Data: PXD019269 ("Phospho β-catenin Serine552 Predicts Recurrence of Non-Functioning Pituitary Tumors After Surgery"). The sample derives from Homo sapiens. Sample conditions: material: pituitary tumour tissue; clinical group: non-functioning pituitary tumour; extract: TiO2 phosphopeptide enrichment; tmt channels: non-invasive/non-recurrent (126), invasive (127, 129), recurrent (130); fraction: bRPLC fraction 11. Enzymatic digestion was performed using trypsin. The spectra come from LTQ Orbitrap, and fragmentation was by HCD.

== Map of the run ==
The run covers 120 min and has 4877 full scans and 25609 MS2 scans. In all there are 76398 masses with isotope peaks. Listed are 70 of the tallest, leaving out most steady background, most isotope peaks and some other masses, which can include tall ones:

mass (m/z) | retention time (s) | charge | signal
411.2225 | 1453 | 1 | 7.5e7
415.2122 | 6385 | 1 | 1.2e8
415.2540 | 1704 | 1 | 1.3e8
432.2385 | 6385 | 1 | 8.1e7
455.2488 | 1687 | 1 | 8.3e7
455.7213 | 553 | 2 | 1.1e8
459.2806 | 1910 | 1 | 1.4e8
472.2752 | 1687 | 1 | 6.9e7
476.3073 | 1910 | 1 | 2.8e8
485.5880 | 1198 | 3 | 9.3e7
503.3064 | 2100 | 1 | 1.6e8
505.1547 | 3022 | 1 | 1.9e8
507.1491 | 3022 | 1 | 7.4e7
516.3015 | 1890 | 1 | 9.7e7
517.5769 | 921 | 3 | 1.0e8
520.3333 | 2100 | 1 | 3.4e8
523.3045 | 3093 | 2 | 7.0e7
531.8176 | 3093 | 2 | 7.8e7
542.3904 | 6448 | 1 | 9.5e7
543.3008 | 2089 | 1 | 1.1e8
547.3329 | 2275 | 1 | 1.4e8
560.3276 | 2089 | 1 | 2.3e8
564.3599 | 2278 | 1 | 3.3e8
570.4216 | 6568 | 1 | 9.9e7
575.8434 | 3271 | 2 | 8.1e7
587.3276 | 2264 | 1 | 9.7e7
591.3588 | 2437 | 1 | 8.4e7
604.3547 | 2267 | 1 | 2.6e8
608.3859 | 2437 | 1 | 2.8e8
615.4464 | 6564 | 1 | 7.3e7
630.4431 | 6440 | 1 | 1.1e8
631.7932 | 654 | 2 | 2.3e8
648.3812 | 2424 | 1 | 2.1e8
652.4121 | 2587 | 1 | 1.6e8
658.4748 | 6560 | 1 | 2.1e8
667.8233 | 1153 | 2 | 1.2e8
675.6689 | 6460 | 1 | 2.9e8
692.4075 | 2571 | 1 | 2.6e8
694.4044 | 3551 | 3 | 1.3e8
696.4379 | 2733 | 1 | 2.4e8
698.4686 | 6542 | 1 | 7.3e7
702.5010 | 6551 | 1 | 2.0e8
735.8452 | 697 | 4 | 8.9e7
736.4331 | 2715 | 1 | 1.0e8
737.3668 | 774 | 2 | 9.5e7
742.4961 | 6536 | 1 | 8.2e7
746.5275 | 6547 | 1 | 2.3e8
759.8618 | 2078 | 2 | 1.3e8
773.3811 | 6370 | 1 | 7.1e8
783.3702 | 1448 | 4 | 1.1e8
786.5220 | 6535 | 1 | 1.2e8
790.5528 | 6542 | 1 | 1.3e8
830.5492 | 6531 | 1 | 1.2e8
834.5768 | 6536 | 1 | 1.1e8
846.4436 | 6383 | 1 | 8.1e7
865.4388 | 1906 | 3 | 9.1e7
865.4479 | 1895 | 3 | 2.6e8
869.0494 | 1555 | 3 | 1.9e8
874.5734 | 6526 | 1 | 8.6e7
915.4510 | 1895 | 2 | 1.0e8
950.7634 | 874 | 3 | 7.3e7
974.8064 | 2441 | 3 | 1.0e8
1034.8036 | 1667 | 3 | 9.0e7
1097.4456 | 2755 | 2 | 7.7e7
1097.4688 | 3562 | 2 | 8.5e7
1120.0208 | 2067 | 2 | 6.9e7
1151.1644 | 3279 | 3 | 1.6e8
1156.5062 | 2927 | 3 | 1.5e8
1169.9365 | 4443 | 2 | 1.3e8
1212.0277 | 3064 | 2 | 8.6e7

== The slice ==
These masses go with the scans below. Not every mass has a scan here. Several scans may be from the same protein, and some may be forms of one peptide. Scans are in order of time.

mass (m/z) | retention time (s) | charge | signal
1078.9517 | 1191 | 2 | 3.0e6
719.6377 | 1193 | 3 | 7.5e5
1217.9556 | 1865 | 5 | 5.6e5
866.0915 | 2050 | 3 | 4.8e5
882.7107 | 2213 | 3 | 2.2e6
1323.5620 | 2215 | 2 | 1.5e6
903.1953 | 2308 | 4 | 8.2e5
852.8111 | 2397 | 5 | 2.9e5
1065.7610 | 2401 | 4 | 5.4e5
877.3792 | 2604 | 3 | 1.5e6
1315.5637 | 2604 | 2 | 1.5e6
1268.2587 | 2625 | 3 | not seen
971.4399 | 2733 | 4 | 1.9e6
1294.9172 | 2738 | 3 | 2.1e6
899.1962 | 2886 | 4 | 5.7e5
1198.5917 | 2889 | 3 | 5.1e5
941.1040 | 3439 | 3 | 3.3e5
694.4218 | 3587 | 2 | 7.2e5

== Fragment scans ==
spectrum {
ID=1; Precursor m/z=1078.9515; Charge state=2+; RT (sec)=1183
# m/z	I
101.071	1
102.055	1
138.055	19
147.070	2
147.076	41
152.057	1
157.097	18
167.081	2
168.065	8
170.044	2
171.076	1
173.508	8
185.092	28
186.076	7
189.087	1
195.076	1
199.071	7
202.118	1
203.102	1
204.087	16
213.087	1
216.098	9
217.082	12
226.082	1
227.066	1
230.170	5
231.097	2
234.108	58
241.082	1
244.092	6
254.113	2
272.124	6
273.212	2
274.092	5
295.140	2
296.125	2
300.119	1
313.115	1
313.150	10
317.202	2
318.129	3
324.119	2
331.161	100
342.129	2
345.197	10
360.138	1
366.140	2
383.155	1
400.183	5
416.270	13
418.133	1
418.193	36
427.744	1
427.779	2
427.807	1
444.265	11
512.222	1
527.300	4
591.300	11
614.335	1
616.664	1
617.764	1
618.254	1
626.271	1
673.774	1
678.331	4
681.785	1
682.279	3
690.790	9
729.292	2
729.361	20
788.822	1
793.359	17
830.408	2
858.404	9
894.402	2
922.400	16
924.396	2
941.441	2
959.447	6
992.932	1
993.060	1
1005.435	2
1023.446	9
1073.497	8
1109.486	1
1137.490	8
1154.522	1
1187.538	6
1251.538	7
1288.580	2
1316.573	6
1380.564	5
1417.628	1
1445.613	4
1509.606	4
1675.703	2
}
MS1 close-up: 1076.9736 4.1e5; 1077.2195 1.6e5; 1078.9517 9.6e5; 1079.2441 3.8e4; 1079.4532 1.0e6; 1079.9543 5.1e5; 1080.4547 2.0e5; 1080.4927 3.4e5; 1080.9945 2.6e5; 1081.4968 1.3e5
Peaks accounted for: 101.071 is Q immonium | 102.055 is E immonium | 147.076 is y1 | 157.097 is internal-SP-CO | 167.081 is internal-SP-H2O | 185.092 is internal-SP | 203.102 is internal-ET-CO | 213.087 is internal-ET-H2O | 216.098 is y2-H2O | 217.082 is y2-NH3 | 226.082 is internal-NE-H2O | 230.170 is tag ion | 231.097 is internal-ET | 234.108 is y2 | 244.092 is internal-NE | 254.113 is internal-SPS-H2O | 272.124 is internal-SPS | 300.119 is internal-TES-H2O | 313.150 is y3-H2O | 317.202 is a1 | 318.129 is internal-TES | 331.161 is y3 | 342.129 is internal-EET-H2O | 345.197 is b1 | 360.138 is internal-EET | 400.183 is y4-H2O | 416.270 is a2 | 418.193 is y4 | 444.265 is b2 | 527.300 is b3-CH4SO | 591.300 is b3 | 614.335 is b4-CH4SO | 678.331 is b4 | 729.361 is b5-CH4SO | 793.359 is b5 | 858.404 is b6-CH4SO | 894.402 is a6 | 922.400 is b6 | 959.447 is b7-CH4SO | 1005.435 is b7-H2O | 1023.446 is b7 | 1073.497 is b8-CH4SO | 1137.490 is b8 | 1187.538 is b9-CH4SO | 1251.538 is b9 | 1316.573 is b10-CH4SO | 1380.564 is b10 | 1445.613 is b11-CH4SO | 1509.606 is b11 | 1675.703 is b13-CH4SO
Interpretation: [TMT6plex]-DVM[Oxidation]SDETNNEETESPSQ 0.99

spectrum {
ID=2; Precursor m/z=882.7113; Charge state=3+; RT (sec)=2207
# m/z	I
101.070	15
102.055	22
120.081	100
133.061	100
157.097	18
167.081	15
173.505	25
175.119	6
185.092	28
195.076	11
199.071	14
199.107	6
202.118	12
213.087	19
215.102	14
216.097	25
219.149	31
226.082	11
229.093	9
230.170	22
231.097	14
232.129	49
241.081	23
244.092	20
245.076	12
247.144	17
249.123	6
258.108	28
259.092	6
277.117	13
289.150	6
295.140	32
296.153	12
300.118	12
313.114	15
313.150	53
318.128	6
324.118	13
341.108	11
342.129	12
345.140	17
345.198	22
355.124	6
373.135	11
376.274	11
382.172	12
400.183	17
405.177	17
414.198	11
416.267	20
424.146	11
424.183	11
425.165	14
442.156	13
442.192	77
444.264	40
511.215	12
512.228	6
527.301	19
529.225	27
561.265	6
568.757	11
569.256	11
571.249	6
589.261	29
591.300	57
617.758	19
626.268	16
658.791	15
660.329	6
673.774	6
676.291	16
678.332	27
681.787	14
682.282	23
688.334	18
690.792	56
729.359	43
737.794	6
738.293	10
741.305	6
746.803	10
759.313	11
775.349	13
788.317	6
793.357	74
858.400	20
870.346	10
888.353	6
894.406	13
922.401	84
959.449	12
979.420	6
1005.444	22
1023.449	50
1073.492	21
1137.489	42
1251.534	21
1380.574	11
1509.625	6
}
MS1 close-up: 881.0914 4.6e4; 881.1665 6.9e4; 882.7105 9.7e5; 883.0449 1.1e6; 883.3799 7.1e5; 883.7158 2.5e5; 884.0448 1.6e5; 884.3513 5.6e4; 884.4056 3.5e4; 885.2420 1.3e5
Against scan 1, the neutral mass is about 489.22 Da heavier. Shared peaks include scan 1's b4, b5, b6, b7, b8, b9, b10 and b11.
Peaks accounted for: 101.070 is Q immonium | 102.055 is E immonium | 120.081 is F immonium | 133.061 is y1 | 215.102 is y2-NH3 | 230.170 is tag ion | 232.129 is y2 | 295.140 is internal-PSQ-H2O | 300.118 is internal-TES-H2O | 313.150 is internal-PSQ | 318.128 is internal-TES | 345.140 is internal-ETN | 345.198 is b1 | 355.124 is internal-NEE-H2O | 373.135 is internal-NEE | 400.183 is internal-SPSQ | 405.177 is internal-QEF | 416.267 is a2 | 442.192 is internal-PSQE | 444.264 is b2 | 527.301 is b3-CH4SO | 589.261 is internal-PSQEF | 591.300 is b3 | 678.332 is b4 | 688.334 is internal-PSQEFV | 729.359 is b5-CH4SO | 775.349 is b5-H2O | 793.357 is b5 | 858.400 is b6-CH4SO | 894.406 is a6 | 922.401 is b6 | 959.449 is b7-CH4SO | 1005.444 is b7-H2O | 1023.449 is b7 | 1073.492 is b8-CH4SO | 1137.489 is b8 | 1251.534 is b9 | 1380.574 is b10 | 1509.625 is b11
Interpretation: [TMT6plex]-DVM[Oxidation]SDETNNEETESPSQEFVN 0.99

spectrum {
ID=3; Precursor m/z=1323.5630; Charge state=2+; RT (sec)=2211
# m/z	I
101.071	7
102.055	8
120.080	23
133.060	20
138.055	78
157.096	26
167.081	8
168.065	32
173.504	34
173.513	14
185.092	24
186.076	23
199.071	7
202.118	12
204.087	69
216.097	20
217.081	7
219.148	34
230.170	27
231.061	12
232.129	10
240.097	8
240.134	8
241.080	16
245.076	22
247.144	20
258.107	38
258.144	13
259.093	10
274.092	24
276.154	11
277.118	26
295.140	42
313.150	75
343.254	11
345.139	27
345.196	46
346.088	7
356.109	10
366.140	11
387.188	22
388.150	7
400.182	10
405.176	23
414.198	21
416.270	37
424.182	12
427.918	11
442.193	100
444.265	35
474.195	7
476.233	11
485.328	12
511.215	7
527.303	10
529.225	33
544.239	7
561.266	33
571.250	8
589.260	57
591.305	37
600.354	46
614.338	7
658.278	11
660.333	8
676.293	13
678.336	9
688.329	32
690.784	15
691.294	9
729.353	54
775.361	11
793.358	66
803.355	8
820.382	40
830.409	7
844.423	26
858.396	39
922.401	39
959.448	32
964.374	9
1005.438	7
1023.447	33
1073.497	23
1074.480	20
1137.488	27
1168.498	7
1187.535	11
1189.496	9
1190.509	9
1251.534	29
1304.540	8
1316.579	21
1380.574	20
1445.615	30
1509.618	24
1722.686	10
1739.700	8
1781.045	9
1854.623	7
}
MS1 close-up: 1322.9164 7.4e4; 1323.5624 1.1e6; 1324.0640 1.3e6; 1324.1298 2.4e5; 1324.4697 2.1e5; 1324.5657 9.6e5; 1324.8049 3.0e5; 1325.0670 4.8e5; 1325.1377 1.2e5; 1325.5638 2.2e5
Same neutral mass as scan 2, at another charge and at about the same time. Recurring here: scan 2's b6, b7, b8, b9, b10, b11, y1 and y2.
Peaks accounted for: 101.071 is Q immonium | 102.055 is E immonium | 120.080 is F immonium | 133.060 is y1 | 230.170 is tag ion | 232.129 is y2 | 295.140 is internal-PSQ-H2O | 313.150 is internal-PSQ | 345.139 is internal-ETN | 345.196 is b1 | 400.182 is internal-SPSQ | 405.176 is internal-QEF | 416.270 is a2 | 442.193 is internal-PSQE | 444.265 is b2 | 527.303 is b3-CH4SO | 589.260 is internal-PSQEF | 591.305 is b3 | 678.336 is b4 | 688.329 is internal-PSQEFV | 793.358 is b5 | 803.355 is y7-NH3 | 820.382 is y7 | 922.401 is b6 | 959.448 is b7-CH4SO | 1005.438 is b7-H2O | 1023.447 is b7 | 1073.497 is b8-CH4SO | 1137.488 is b8 | 1187.535 is b9-CH4SO | 1251.534 is b9 | 1316.579 is b10-CH4SO | 1380.574 is b10 | 1445.615 is b11-CH4SO | 1509.618 is b11 | 1722.686 is b13-NH3 | 1739.700 is b13
Interpretation: [TMT6plex]-DVM[Oxidation]SDETNNEETESPSQEFVN 0.99

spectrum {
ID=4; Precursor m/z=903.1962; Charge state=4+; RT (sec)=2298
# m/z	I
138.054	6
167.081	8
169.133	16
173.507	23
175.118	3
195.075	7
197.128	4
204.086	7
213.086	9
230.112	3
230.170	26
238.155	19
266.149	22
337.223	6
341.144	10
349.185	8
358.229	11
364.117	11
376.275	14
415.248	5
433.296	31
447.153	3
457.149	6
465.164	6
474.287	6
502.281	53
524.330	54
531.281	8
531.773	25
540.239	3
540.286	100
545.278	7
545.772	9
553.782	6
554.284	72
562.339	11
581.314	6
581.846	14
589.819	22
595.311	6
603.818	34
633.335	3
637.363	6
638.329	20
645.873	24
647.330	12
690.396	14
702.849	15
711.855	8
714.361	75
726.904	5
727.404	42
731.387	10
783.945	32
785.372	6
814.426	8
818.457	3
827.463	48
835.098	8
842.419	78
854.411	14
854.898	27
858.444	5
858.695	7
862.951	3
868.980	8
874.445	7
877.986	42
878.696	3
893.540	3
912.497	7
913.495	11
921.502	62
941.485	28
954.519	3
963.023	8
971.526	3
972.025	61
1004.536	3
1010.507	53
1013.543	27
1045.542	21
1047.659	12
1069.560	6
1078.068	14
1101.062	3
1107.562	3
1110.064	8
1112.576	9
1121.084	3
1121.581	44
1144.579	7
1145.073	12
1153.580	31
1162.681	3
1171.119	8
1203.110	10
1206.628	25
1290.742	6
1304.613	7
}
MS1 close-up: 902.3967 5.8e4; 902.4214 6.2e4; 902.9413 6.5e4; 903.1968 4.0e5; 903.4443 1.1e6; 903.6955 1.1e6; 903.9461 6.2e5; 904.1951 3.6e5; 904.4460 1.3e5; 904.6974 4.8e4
Peaks accounted for: 169.133 is internal-PV-CO | 197.128 is internal-PV | 213.086 is internal-PD | 230.170 is tag ion | 341.144 is internal-PDQ | 358.229 is b1 | 364.117 is internal-SEM[Oxidation] | 376.275 is y1 | 415.248 is b2 | 433.296 is y2 | 465.164 is internal-SEM[Oxidation]T | 474.287 is a3 | 502.281 is b3 | 524.330 is y5^2+ | 562.339 is y3 | 581.846 is y6^2+ | 637.363 is y7-NH3^2+ | 645.873 is y7^2+ | 690.396 is y4 | 714.361 is b5 | 727.404 is y8^2+ | 783.945 is y9^2+ | 814.426 is a6 | 818.457 is y10-H2O^2+ | 827.463 is y10^2+ | 842.419 is b6 | 868.980 is y11-H2O^2+ | 877.986 is y11^2+ | 878.696 is precursor-H3PO4^4+ | 912.497 is y12-H2O^2+ | 913.495 is a7 | 921.502 is y12^2+ | 941.485 is b7 | 963.023 is y13-H2O^2+ | 972.025 is y13^2+ | 1010.507 is b8-H3PO4 | 1013.543 is y14-CH4SO^2+ | 1045.542 is y14^2+ | 1047.659 is y5 | 1078.068 is y15-CH4SO^2+ | 1101.062 is y15-H2O^2+ | 1107.562 is b9-H3PO4 | 1110.064 is y15^2+ | 1121.581 is y16-CH4SO^2+ | 1144.579 is y16-H2O^2+ | 1145.073 is y16-NH3^2+ | 1153.580 is y16^2+ | 1162.681 is y6 | 1171.119 is y17-CH4SO^2+ | 1203.110 is y17^2+ | 1206.628 is b10-H3PO4 | 1290.742 is y7 | 1304.613 is b10
Interpretation: [TMT6plex]-QGSPDQVS[Phospho]PVSEM[Oxidation]TSTSLYQDK[TMT6plex]QEGK[TMT6plex] 0.99

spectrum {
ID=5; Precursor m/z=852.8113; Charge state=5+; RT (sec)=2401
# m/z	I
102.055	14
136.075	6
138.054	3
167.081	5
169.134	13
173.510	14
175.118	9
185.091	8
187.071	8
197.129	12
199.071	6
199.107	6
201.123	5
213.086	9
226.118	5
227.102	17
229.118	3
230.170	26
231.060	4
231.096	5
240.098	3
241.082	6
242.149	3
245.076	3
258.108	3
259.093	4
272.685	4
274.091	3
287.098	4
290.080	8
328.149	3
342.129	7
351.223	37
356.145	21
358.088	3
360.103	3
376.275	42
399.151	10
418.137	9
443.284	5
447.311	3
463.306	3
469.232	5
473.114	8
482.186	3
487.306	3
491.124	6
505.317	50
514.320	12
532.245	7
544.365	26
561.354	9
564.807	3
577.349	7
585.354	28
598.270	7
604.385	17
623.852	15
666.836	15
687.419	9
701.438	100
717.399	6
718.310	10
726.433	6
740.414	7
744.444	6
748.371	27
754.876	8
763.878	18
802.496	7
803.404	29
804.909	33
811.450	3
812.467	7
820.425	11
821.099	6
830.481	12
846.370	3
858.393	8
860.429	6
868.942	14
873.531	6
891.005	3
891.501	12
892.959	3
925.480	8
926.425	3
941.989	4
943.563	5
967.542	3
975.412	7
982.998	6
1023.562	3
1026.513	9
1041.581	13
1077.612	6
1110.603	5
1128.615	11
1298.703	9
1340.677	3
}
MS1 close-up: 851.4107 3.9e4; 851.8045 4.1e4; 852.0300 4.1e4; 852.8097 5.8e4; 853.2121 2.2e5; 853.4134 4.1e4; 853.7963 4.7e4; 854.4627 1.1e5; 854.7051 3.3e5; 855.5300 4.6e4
Peaks accounted for: 102.055 is a1 | 201.123 is a2 | 226.118 is internal-GPA | 229.118 is b2 | 230.170 is tag ion | 328.149 is internal-TPE | 342.129 is internal-PDE | 351.223 is y4^2+ | 356.145 is internal-PEE | 376.275 is y1 | 399.151 is internal-PDEG | 418.137 is internal-C[Carbamidomethyl]EQ | 469.232 is internal-PEEL | 487.306 is y2-H2O | 505.317 is y2 | 564.807 is b9^2+ | 598.270 is internal-PEELE | 604.385 is y3 | 687.419 is b4 | 701.438 is y4 | 726.433 is b5-H2O | 744.444 is b5 | 754.876 is b13-H2O^2+ | 763.878 is b13^2+ | 812.467 is y5-H2O | 820.425 is b14^2+ | 830.481 is y5 | 943.563 is y6 | 1023.562 is b8-H2O | 1041.581 is b8 | 1110.603 is b9-H2O | 1128.615 is b9 | 1298.703 is y9 | 1340.677 is b11
Interpretation: EVTK[TMT6plex]GPAESPDEGITTTEGEGEC[Carbamidomethyl]EQTPEELEPVEK[TMT6plex] 0.90

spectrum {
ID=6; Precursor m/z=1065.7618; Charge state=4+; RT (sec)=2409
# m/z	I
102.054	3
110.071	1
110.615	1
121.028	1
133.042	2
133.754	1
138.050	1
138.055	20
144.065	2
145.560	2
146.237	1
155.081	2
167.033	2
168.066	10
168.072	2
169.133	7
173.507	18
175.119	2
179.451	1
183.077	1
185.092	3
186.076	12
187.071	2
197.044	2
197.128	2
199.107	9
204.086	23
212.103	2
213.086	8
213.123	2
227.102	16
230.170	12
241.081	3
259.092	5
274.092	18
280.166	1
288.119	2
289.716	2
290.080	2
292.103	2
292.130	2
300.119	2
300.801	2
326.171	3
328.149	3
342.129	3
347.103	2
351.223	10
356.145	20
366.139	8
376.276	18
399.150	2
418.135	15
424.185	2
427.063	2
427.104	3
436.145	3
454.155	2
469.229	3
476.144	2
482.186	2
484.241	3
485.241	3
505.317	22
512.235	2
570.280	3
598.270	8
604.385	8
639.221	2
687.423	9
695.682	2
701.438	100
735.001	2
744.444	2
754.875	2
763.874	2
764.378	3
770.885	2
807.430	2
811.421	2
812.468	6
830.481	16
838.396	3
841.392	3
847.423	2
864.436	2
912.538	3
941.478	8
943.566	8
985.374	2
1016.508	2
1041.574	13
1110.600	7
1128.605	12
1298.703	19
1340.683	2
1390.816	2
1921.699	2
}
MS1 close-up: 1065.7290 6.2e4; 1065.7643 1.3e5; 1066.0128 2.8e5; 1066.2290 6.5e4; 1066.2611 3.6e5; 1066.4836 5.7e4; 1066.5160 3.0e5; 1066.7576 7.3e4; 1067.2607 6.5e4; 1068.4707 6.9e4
The same neutral mass as scan 5, in a different charge state and at about the same time. Shared peaks include that scan's y1, y2, y3, y4, y4^2+, y5, y6 and y9.
Peaks accounted for: 102.054 is a1 | 133.042 is C(cam) immonium | 155.081 is internal-GP | 169.133 is internal-PV-CO | 185.092 is internal-SP | 187.071 is internal-EG | 197.128 is internal-PV | 199.107 is internal-TP | 213.086 is internal-PD | 227.102 is internal-PE | 230.170 is tag ion | 241.081 is internal-EE-H2O | 259.092 is internal-EE | 288.119 is internal-AES | 290.080 is internal-EC[Carbamidomethyl] | 300.119 is internal-SPD | 326.171 is internal-EPV | 328.149 is internal-TPE | 342.129 is internal-PDE | 347.103 is internal-GEC[Carbamidomethyl] | 351.223 is y4^2+ | 356.145 is internal-PEE | 376.276 is y1 | 399.150 is internal-PDEG | 469.229 is internal-PEEL | 476.144 is internal-EGEC[Carbamidomethyl] | 505.317 is y2 | 512.235 is internal-PDEGI | 598.270 is internal-PEELE | 604.385 is y3 | 687.423 is b4 | 701.438 is y4 | 744.444 is b5 | 754.875 is b13-H2O^2+ | 763.874 is b13^2+ | 764.378 is b13^2+ M+1 | 811.421 is b14-H2O^2+ | 812.468 is y5-H2O | 830.481 is y5 | 912.538 is b7 | 943.566 is y6 | 1041.574 is b8 | 1110.600 is b9-H2O | 1128.605 is b9 | 1298.703 is y9 | 1340.683 is b11
Interpretation: EVTK[TMT6plex]GPAESPDEGITTTEGEGEC[Carbamidomethyl]EQTPEELEPVEK[TMT6plex] 0.90

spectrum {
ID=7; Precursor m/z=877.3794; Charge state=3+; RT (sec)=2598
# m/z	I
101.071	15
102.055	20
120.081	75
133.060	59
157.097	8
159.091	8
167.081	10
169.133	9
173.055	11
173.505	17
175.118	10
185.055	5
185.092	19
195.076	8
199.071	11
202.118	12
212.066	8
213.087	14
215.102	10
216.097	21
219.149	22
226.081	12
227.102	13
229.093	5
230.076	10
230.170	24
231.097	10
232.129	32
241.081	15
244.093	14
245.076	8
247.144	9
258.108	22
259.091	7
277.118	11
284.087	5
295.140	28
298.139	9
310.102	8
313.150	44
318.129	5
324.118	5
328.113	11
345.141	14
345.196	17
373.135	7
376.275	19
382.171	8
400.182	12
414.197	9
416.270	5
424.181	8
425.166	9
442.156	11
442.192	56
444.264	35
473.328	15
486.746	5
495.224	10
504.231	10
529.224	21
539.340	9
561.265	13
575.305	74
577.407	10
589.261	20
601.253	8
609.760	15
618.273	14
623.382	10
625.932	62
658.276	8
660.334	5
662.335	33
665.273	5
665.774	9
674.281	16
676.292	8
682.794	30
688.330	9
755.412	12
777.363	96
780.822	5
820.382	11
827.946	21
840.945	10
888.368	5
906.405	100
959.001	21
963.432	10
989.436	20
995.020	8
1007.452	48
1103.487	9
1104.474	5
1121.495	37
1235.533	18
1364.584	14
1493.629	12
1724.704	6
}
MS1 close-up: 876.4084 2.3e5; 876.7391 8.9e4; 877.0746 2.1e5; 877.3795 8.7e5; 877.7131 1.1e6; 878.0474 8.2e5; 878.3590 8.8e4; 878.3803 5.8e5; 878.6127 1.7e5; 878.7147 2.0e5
Relative to scan 3, the neutral mass is about 16.00 Da lighter. Recurring here: that scan's b1, b2, y1, y2 and y7. Moved by the same mass: scan 3's b3 to 575.305, b4 to 662.335, b5 to 777.363, b6 to 906.405, b7 to 1007.452.
Peaks accounted for: 101.071 is Q immonium | 102.055 is E immonium | 120.081 is F immonium | 133.060 is y1 | 157.097 is internal-SP-CO | 167.081 is internal-SP-H2O | 185.092 is internal-SP | 213.087 is internal-ET-H2O | 215.102 is y2-NH3 | 216.097 is internal-TN | 219.149 is internal-FV-CO | 226.081 is internal-NE-H2O | 229.093 is internal-NN | 230.170 is tag ion | 231.097 is internal-ET | 232.129 is y2 | 241.081 is internal-EE-H2O | 244.093 is internal-NE | 245.076 is internal-DE | 247.144 is internal-FV | 258.108 is internal-QE | 259.091 is internal-EE | 277.118 is internal-EF | 295.140 is internal-PSQ-H2O | 313.150 is internal-PSQ | 318.129 is internal-TES | 345.141 is internal-ETN | 345.196 is b1 | 373.135 is internal-NEE | 400.182 is internal-SPSQ | 416.270 is a2 | 442.192 is internal-PSQE | 444.264 is b2 | 575.305 is b3 | 589.261 is internal-PSQEF | 662.335 is b4 | 688.330 is internal-PSQEFV | 777.363 is b5 | 820.382 is y7 | 906.405 is b6 | 989.436 is b7-H2O | 1007.452 is b7 | 1103.487 is b8-H2O | 1104.474 is b8-NH3 | 1121.495 is b8 | 1235.533 is b9 | 1364.584 is b10 | 1493.629 is b11 | 1724.704 is y15
Interpretation: [TMT6plex]-DVMSDETNNEETESPSQEFVN 0.99

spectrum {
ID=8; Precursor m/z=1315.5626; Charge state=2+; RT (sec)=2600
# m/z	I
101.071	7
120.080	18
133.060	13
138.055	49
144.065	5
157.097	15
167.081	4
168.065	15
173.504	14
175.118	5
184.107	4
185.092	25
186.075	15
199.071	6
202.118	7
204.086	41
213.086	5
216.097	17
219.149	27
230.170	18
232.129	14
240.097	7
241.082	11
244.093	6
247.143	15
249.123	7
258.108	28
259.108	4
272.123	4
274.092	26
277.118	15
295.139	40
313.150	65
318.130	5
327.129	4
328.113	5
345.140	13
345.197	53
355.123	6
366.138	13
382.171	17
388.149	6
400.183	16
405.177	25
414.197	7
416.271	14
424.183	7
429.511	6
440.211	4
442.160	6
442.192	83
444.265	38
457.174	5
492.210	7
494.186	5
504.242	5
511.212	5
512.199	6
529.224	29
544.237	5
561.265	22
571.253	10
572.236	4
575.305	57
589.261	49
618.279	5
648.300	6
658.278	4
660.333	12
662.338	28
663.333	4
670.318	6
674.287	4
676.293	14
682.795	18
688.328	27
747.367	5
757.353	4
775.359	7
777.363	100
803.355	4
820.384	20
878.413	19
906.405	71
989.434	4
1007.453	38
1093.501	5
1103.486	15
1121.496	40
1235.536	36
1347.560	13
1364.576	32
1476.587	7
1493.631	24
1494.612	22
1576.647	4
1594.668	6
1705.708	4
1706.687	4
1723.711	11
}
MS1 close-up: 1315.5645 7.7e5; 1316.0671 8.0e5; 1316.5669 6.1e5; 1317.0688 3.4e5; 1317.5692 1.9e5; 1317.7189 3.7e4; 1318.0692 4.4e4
The same neutral mass as scan 7, at another charge and at about the same time. The peaks in common include scan 7's b7, b8, b9, b10, b11, y1, y2 and y7.
Peaks accounted for: 101.071 is Q immonium | 120.080 is F immonium | 133.060 is y1 | 230.170 is tag ion | 232.129 is y2 | 272.123 is internal-SPS | 295.139 is internal-PSQ-H2O | 313.150 is internal-PSQ | 318.130 is internal-TES | 327.129 is internal-ETN-H2O | 345.140 is internal-ETN | 345.197 is b1 | 400.183 is internal-SPSQ | 405.177 is internal-QEF | 416.271 is a2 | 442.192 is internal-PSQE | 444.265 is b2 | 492.210 is internal-SQEF | 504.242 is internal-QEFV | 575.305 is b3 | 589.261 is internal-PSQEF | 662.338 is b4 | 688.328 is internal-PSQEFV | 777.363 is b5 | 803.355 is y7-NH3 | 820.384 is y7 | 878.413 is a6 | 906.405 is b6 | 989.434 is b7-H2O | 1007.453 is b7 | 1093.501 is a8 | 1103.486 is b8-H2O | 1121.496 is b8 | 1235.536 is b9 | 1347.560 is b10-NH3 | 1364.576 is b10 | 1476.587 is b11-NH3 | 1493.631 is b11 | 1576.647 is b12-H2O | 1594.668 is b12 | 1705.708 is b13-H2O | 1706.687 is b13-NH3 | 1723.711 is b13
Interpretation: [TMT6plex]-DVMSDETNNEETESPSQEFVN 0.99

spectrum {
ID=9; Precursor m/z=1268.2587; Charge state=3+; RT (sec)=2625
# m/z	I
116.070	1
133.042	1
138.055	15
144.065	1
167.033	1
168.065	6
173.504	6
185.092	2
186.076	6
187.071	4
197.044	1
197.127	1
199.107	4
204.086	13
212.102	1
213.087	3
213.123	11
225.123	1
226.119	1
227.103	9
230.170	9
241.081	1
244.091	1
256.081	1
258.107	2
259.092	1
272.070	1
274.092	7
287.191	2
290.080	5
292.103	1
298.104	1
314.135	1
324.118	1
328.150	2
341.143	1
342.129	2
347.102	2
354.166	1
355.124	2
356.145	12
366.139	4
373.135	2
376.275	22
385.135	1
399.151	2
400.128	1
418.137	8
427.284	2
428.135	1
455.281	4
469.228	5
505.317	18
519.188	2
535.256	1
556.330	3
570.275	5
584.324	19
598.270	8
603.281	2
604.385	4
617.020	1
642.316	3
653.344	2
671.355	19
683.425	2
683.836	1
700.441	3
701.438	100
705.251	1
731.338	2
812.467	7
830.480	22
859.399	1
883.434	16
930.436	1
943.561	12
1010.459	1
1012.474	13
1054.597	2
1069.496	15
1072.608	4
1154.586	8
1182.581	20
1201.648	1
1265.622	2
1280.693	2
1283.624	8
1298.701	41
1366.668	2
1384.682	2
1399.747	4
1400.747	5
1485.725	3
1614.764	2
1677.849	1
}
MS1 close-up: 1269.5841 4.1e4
Relative to scan 6, the neutral mass is about 457.26 Da lighter. Recurring here: scan 6's y1, y2, y3, y4, y5, y6 and y9. Moved by the same mass: scan 6's b7 to 455.281 (b3 here), b8 to 584.324 (b4 here), b9 to 671.355 (b5 here), b11 to 883.434 (b7 here).
Peaks accounted for: 133.042 is C(cam) immonium | 185.092 is internal-SP | 187.071 is internal-EG | 197.127 is internal-PV | 199.107 is internal-TP | 213.087 is internal-PD | 227.103 is internal-PE | 230.170 is tag ion | 241.081 is internal-EE-H2O | 244.091 is internal-GEG | 258.107 is internal-EQ | 259.092 is internal-EE | 272.070 is internal-EC[Carbamidomethyl]-H2O | 287.191 is b1 | 290.080 is internal-EC[Carbamidomethyl] | 314.135 is internal-ESP | 324.118 is internal-PDE-H2O | 328.150 is internal-TPE | 342.129 is internal-PDE | 347.102 is internal-GEC[Carbamidomethyl] | 356.145 is internal-PEE | 373.135 is internal-EGEG | 376.275 is y1 | 399.151 is internal-PDEG | 400.128 is internal-C[Carbamidomethyl]EQ-H2O | 418.137 is internal-C[Carbamidomethyl]EQ | 427.284 is a3 | 455.281 is b3 | 469.228 is internal-PEEL | 505.317 is y2 | 519.188 is internal-C[Carbamidomethyl]EQT | 556.330 is a4 | 584.324 is b4 | 598.270 is internal-PEELE | 604.385 is y3 | 653.344 is b5-H2O | 671.355 is b5 | 683.425 is y4-H2O | 701.438 is y4 | 812.467 is y5-H2O | 830.480 is y5 | 883.434 is b7 | 943.561 is y6 | 1012.474 is b8 | 1054.597 is y7-H2O | 1069.496 is b9 | 1072.608 is y7 | 1154.586 is a10 | 1182.581 is b10 | 1201.648 is y8 | 1265.622 is b11-H2O | 1280.693 is y9-H2O | 1283.624 is b11 | 1298.701 is y9 | 1366.668 is b12-H2O | 1384.682 is b12 | 1399.747 is y10 | 1400.747 is y10 M+1 | 1485.725 is b13 | 1614.764 is b14
Interpretation: [TMT6plex]-GPAESPDEGITTTEGEGEC[Carbamidomethyl]EQTPEELEPVEK[TMT6plex] 0.99

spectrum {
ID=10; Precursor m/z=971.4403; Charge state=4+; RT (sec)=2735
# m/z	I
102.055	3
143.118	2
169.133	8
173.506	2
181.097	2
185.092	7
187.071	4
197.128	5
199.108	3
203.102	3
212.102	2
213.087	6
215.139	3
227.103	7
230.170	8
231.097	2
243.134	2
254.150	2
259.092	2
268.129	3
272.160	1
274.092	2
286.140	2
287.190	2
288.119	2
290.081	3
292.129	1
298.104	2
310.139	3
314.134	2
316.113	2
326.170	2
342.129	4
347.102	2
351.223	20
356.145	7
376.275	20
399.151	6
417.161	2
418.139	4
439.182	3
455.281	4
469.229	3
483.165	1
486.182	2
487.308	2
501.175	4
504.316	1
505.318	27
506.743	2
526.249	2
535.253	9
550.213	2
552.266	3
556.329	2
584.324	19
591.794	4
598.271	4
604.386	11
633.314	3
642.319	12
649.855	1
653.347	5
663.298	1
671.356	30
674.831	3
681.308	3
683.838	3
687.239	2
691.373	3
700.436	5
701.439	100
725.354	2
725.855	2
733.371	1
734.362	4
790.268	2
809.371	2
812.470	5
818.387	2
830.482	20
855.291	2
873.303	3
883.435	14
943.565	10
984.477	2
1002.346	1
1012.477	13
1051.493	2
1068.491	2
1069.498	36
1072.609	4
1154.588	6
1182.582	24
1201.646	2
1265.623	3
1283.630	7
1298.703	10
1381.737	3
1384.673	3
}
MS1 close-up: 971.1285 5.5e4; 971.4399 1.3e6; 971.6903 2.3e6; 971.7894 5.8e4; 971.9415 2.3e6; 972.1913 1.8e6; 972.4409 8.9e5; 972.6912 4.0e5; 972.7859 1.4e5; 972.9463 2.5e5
Against scan 9, this peptide measures about 79.98 Da heavier. Recurring here: scan 9's y2, y3, y4, y5, y6, y7, y8 and y9.
Peaks accounted for: 102.055 is E immonium | 169.133 is internal-PV-CO | 185.092 is internal-SP | 187.071 is internal-EG | 197.128 is internal-PV | 199.108 is internal-PE-CO | 203.102 is internal-TT | 213.087 is internal-PD | 215.139 is internal-IT | 227.103 is internal-PE | 230.170 is tag ion | 231.097 is internal-TE | 243.134 is internal-EL | 254.150 is internal-GIT-H2O | 259.092 is internal-EE | 272.160 is internal-GIT | 287.190 is b1 | 288.119 is internal-AES | 290.081 is internal-EC[Carbamidomethyl] | 298.104 is internal-EGE-H2O | 314.134 is internal-ESP | 316.113 is internal-EGE | 326.170 is internal-EPV | 342.129 is internal-PDE | 347.102 is internal-GEC[Carbamidomethyl] | 351.223 is y4^2+ | 356.145 is internal-PEE | 376.275 is y1 | 399.151 is internal-PDEG | 417.161 is internal-TEGE | 418.139 is internal-C[Carbamidomethyl]EQ | 455.281 is b3 | 469.229 is internal-PEEL | 487.308 is y2-H2O | 505.318 is y2 | 556.329 is a4 | 584.324 is b4 | 598.271 is internal-PEELE | 604.386 is y3 | 649.855 is y9^2+ | 653.347 is b5-H2O | 671.356 is b5 | 691.373 is y10-H3PO4^2+ | 701.439 is y4 | 812.470 is y5-H2O | 830.482 is y5 | 883.435 is b7 | 943.565 is y6 | 984.477 is a8 | 1012.477 is b8 | 1051.493 is b9-H2O | 1069.498 is b9 | 1072.609 is y7 | 1154.588 is a10 | 1182.582 is b10 | 1201.646 is y8 | 1265.623 is b11-H2O | 1283.630 is b11 | 1298.703 is y9 | 1381.737 is y10-H3PO4 | 1384.673 is b12
Interpretation: [TMT6plex]-GPAESPDEGITTTEGEGEC[Carbamidomethyl]EQT[Phospho]PEELEPVEK[TMT6plex] 0.85; [TMT6plex]-GPAESPDEGITTT[Phospho]EGEGEC[Carbamidomethyl]EQTPEELEPVEK[TMT6plex] 0.10
These differ only in where the modification sits.

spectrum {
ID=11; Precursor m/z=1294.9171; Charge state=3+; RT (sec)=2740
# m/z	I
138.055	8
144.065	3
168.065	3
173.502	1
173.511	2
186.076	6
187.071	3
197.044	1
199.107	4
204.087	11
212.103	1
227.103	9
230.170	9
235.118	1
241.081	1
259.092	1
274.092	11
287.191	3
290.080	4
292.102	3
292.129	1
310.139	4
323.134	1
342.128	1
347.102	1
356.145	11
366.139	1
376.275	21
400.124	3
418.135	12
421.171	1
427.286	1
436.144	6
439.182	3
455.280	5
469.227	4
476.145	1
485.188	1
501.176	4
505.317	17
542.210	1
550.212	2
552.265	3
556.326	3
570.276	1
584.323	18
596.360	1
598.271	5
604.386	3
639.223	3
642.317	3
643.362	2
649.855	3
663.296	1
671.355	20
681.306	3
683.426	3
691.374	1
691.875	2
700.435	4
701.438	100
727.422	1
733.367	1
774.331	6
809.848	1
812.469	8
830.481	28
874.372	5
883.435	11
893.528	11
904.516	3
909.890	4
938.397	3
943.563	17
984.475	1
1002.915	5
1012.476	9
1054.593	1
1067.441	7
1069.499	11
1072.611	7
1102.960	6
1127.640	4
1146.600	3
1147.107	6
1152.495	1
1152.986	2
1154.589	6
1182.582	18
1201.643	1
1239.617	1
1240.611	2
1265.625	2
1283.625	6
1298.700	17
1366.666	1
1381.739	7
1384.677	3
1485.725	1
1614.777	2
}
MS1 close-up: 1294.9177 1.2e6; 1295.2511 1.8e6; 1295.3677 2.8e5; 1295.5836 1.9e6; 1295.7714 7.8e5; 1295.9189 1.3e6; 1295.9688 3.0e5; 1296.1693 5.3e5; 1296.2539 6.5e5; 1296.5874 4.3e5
The same neutral mass as scan 10, in a different charge state and at about the same time. Recurring here: scan 10's y3, y4, y5, y6, y7, y8, y9 and y9^2+.
Peaks accounted for: 187.071 is internal-EG | 199.107 is internal-PE-CO | 227.103 is internal-PE | 230.170 is tag ion | 241.081 is internal-EE-H2O | 259.092 is internal-EE | 287.191 is b1 | 290.080 is internal-EC[Carbamidomethyl] | 342.128 is internal-PDE | 347.102 is internal-GEC[Carbamidomethyl] | 356.145 is internal-PEE | 376.275 is y1 | 418.135 is internal-C[Carbamidomethyl]EQ | 427.286 is a3 | 455.280 is b3 | 469.227 is internal-PEEL | 476.145 is internal-EGEC[Carbamidomethyl] | 505.317 is y2 | 556.326 is a4 | 584.323 is b4 | 598.271 is internal-PEELE | 604.386 is y3 | 643.362 is a5 | 649.855 is y9^2+ | 671.355 is b5 | 683.426 is y4-H2O | 691.374 is y10-H3PO4^2+ | 701.438 is y4 | 812.469 is y5-H2O | 830.481 is y5 | 883.435 is b7 | 943.563 is y6 | 984.475 is a8 | 1012.476 is b8 | 1054.593 is y7-H2O | 1069.499 is b9 | 1072.611 is y7 | 1154.589 is a10 | 1182.582 is b10 | 1201.643 is y8 | 1265.625 is b11-H2O | 1283.625 is b11 | 1298.700 is y9 | 1366.666 is b12-H2O | 1381.739 is y10-H3PO4 | 1384.677 is b12 | 1485.725 is b13 | 1614.777 is b14
Interpretation: [TMT6plex]-GPAESPDEGITTTEGEGEC[Carbamidomethyl]EQT[Phospho]PEELEPVEK[TMT6plex] 0.99

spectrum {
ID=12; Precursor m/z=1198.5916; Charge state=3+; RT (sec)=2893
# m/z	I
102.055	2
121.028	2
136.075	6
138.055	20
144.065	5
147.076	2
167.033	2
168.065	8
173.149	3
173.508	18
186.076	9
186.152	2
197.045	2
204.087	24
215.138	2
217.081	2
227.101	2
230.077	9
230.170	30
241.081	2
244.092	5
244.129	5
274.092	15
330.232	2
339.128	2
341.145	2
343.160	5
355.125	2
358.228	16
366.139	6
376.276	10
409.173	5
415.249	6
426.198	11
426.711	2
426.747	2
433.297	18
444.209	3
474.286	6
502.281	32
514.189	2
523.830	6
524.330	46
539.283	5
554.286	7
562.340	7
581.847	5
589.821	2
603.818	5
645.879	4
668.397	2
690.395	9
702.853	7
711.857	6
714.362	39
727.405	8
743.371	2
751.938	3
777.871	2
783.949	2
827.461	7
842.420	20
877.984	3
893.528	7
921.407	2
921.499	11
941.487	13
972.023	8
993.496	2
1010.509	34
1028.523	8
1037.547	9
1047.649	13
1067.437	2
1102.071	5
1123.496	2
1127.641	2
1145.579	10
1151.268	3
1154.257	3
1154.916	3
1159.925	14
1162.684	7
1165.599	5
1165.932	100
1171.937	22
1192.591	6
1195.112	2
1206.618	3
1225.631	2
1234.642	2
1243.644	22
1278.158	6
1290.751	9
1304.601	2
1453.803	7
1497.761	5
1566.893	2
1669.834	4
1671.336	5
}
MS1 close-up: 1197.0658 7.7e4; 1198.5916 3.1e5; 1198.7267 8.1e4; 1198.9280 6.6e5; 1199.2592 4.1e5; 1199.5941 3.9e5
Against scan 4, this peptide measures about 16.00 Da lighter. The peaks in common include scan 4's y7, y7^2+, y8^2+, y9^2+, y10^2+, y11^2+, y12^2+ and y13^2+. Moved by the same mass, divided by the ion's charge: scan 4's y14^2+ to 1037.547, y15^2+ to 1102.071, y16^2+ to 1145.579, y17^2+ to 1195.112.
Peaks accounted for: 102.055 is E immonium | 136.075 is Y immonium | 217.081 is internal-SE | 230.170 is tag ion | 244.092 is internal-DQ | 330.232 is a1 | 341.145 is internal-PDQ | 343.160 is internal-DQV | 358.228 is b1 | 376.276 is y1 | 415.249 is b2 | 433.297 is y2 | 474.286 is a3 | 502.281 is b3 | 524.330 is y5^2+ | 562.340 is y3 | 581.847 is y6^2+ | 645.879 is y7^2+ | 690.395 is y4 | 714.362 is b5 | 727.405 is y8^2+ | 783.949 is y9^2+ | 827.461 is y10^2+ | 842.420 is b6 | 877.984 is y11^2+ | 921.499 is y12^2+ | 941.487 is b7 | 972.023 is y13^2+ | 1010.509 is b8-H3PO4 | 1037.547 is y14^2+ | 1047.649 is y5 | 1102.071 is y15^2+ | 1145.579 is y16^2+ | 1162.684 is y6 | 1165.932 is precursor-H3PO4^3+ | 1192.591 is precursor-H2O^3+ | 1195.112 is y17^2+ | 1206.618 is b10-H3PO4 | 1234.642 is y18-H2O^2+ | 1243.644 is y18^2+ | 1278.158 is y19-H3PO4^2+ | 1290.751 is y7 | 1304.601 is b10 | 1453.803 is y8 | 1497.761 is y23-H3PO4^2+ | 1566.893 is y9
Interpretation: [TMT6plex]-QGSPDQVS[Phospho]PVSEMTSTSLYQDK[TMT6plex]QEGK[TMT6plex] 0.99

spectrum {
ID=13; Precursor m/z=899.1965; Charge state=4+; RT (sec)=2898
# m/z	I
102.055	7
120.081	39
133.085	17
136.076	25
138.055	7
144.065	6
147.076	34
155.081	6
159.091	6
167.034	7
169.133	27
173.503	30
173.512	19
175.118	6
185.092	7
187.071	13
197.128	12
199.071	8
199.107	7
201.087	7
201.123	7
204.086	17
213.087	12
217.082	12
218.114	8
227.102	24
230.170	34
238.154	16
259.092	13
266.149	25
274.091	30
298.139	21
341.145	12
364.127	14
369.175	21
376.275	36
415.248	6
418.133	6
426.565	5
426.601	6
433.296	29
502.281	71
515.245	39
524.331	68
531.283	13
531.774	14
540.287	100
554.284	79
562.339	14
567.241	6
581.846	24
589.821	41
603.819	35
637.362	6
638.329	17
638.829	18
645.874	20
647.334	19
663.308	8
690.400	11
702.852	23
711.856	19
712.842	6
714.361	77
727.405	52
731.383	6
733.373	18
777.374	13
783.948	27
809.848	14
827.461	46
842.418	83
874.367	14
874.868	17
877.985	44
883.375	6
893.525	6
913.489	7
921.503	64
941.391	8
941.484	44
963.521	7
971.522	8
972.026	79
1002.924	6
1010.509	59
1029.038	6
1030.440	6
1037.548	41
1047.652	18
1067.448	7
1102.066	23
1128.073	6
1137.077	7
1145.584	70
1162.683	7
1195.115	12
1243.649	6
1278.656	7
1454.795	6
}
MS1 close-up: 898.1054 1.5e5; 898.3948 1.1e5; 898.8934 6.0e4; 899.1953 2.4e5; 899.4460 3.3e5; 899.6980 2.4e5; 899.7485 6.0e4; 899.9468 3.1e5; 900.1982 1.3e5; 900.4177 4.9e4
The same neutral mass as scan 12, in a different charge state and at about the same time. The peaks in common include scan 12's y11^2+, y12^2+, y13^2+, y14^2+, y15^2+, y16^2+, y17^2+ and y18^2+.
Peaks accounted for: 102.055 is E immonium | 136.076 is Y immonium | 169.133 is internal-PV-CO | 185.092 is internal-SP | 187.071 is internal-EG | 197.128 is internal-PV | 199.071 is internal-SE-H2O | 201.123 is internal-SL | 213.087 is internal-PD | 217.082 is internal-SE | 230.170 is tag ion | 341.145 is internal-PDQ | 364.127 is internal-VS[Phospho]P | 376.275 is y1 | 415.248 is b2 | 433.296 is y2 | 502.281 is b3 | 524.331 is y5^2+ | 562.339 is y3 | 581.846 is y6^2+ | 637.362 is y7-NH3^2+ | 645.874 is y7^2+ | 690.400 is y4 | 714.361 is b5 | 727.405 is y8^2+ | 783.948 is y9^2+ | 827.461 is y10^2+ | 842.418 is b6 | 877.985 is y11^2+ | 913.489 is a7 | 921.503 is y12^2+ | 941.484 is b7 | 963.521 is y13-NH3^2+ | 972.026 is y13^2+ | 1010.509 is b8-H3PO4 | 1029.038 is y14-NH3^2+ | 1037.548 is y14^2+ | 1047.652 is y5 | 1102.066 is y15^2+ | 1137.077 is y16-NH3^2+ | 1145.584 is y16^2+ | 1162.683 is y6 | 1195.115 is y17^2+ | 1243.649 is y18^2+
Interpretation: [TMT6plex]-QGSPDQVS[Phospho]PVSEMTSTSLYQDK[TMT6plex]QEGK[TMT6plex] 0.99

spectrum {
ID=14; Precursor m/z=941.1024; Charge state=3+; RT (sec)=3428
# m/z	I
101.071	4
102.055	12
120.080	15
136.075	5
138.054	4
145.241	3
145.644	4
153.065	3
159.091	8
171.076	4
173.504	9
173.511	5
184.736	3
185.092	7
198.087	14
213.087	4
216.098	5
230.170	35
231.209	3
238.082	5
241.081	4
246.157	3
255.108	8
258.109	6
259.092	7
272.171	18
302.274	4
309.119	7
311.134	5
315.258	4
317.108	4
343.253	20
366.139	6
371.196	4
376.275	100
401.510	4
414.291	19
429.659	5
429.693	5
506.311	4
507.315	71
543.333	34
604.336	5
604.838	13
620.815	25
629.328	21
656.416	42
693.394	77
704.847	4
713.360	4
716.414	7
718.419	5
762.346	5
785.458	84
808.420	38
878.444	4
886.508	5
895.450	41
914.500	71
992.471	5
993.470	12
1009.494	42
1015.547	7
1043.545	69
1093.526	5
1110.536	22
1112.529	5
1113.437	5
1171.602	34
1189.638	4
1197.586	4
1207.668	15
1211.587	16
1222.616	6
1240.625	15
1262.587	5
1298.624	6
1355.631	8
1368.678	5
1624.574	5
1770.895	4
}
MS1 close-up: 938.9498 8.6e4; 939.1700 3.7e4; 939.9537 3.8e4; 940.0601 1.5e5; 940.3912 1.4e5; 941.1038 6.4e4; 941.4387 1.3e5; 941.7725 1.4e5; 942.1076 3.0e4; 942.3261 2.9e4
Peaks accounted for: 101.071 is Q immonium | 102.055 is E immonium | 159.091 is W immonium | 198.087 is internal-TN-H2O | 216.098 is internal-TN | 230.170 is tag ion | 241.081 is internal-EE-H2O | 258.109 is internal-EQ | 259.092 is internal-EE | 315.258 is a1 | 317.108 is internal-NSD | 343.253 is b1 | 376.275 is y1 | 414.291 is b2 | 507.315 is y2 | 543.333 is b3 | 656.416 is b4 | 693.394 is y3 | 785.458 is b5 | 808.420 is y4 | 886.508 is a6 | 895.450 is y5 | 914.500 is b6 | 992.471 is y6-NH3 | 1009.494 is y6 | 1015.547 is a7 | 1043.545 is b7 | 1110.536 is y7 | 1171.602 is b8 | 1211.587 is y8 | 1240.625 is b9-H3PO4 | 1298.624 is y9 | 1355.631 is y10 | 1368.678 is b10-H3PO4
Interpretation: [TMT6plex]-IAELEEEQS[Phospho]QGSTTNSDWMK[TMT6plex] 0.99

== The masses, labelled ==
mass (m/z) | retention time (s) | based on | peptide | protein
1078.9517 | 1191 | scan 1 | [TMT6plex]-DVM[Oxidation]SDETNNEETESPSQ | MAP1B
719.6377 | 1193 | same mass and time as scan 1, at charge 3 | [TMT6plex]-DVM[Oxidation]SDETNNEETESPSQ | MAP1B
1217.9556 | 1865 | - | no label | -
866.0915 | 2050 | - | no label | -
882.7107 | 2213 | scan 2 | [TMT6plex]-DVM[Oxidation]SDETNNEETESPSQEFVN | MAP1B
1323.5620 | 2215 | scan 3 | [TMT6plex]-DVM[Oxidation]SDETNNEETESPSQEFVN | MAP1B
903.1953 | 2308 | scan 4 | [TMT6plex]-QGSPDQVS[Phospho]PVSEM[Oxidation]TSTSLYQDK[TMT6plex]QEGK[TMT6plex] | MAP1B
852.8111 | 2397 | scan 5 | EVTK[TMT6plex]GPAESPDEGITTTEGEGEC[Carbamidomethyl]EQTPEELEPVEK[TMT6plex] | MAP1B
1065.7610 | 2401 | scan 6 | EVTK[TMT6plex]GPAESPDEGITTTEGEGEC[Carbamidomethyl]EQTPEELEPVEK[TMT6plex] | MAP1B
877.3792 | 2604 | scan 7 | [TMT6plex]-DVMSDETNNEETESPSQEFVN | MAP1B
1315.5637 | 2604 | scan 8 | [TMT6plex]-DVMSDETNNEETESPSQEFVN | MAP1B
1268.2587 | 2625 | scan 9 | [TMT6plex]-GPAESPDEGITTTEGEGEC[Carbamidomethyl]EQTPEELEPVEK[TMT6plex] | MAP1B
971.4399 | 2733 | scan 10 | [TMT6plex]-GPAESPDEGITTTEGEGEC[Carbamidomethyl]EQT[Phospho]PEELEPVEK[TMT6plex] (site uncertain) | MAP1B
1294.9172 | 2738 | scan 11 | [TMT6plex]-GPAESPDEGITTTEGEGEC[Carbamidomethyl]EQT[Phospho]PEELEPVEK[TMT6plex] | MAP1B
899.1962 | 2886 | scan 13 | [TMT6plex]-QGSPDQVS[Phospho]PVSEMTSTSLYQDK[TMT6plex]QEGK[TMT6plex] | MAP1B
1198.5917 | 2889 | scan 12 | [TMT6plex]-QGSPDQVS[Phospho]PVSEMTSTSLYQDK[TMT6plex]QEGK[TMT6plex] | MAP1B
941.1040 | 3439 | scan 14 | [TMT6plex]-IAELEEEQS[Phospho]QGSTTNSDWMK[TMT6plex] | MAP1B
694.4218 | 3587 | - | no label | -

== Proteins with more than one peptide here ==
- Scans 1, 2, 3, 4, 5, 6, 7, 8, 9, 10, 11, 12, 13 and 14: 6 peptides of Microtubule-associated protein 1B (MAP1B, P46821). These scans cover residues 328-347, 883-917, 1141-1161 and 1436-1461 of its 2468 residues.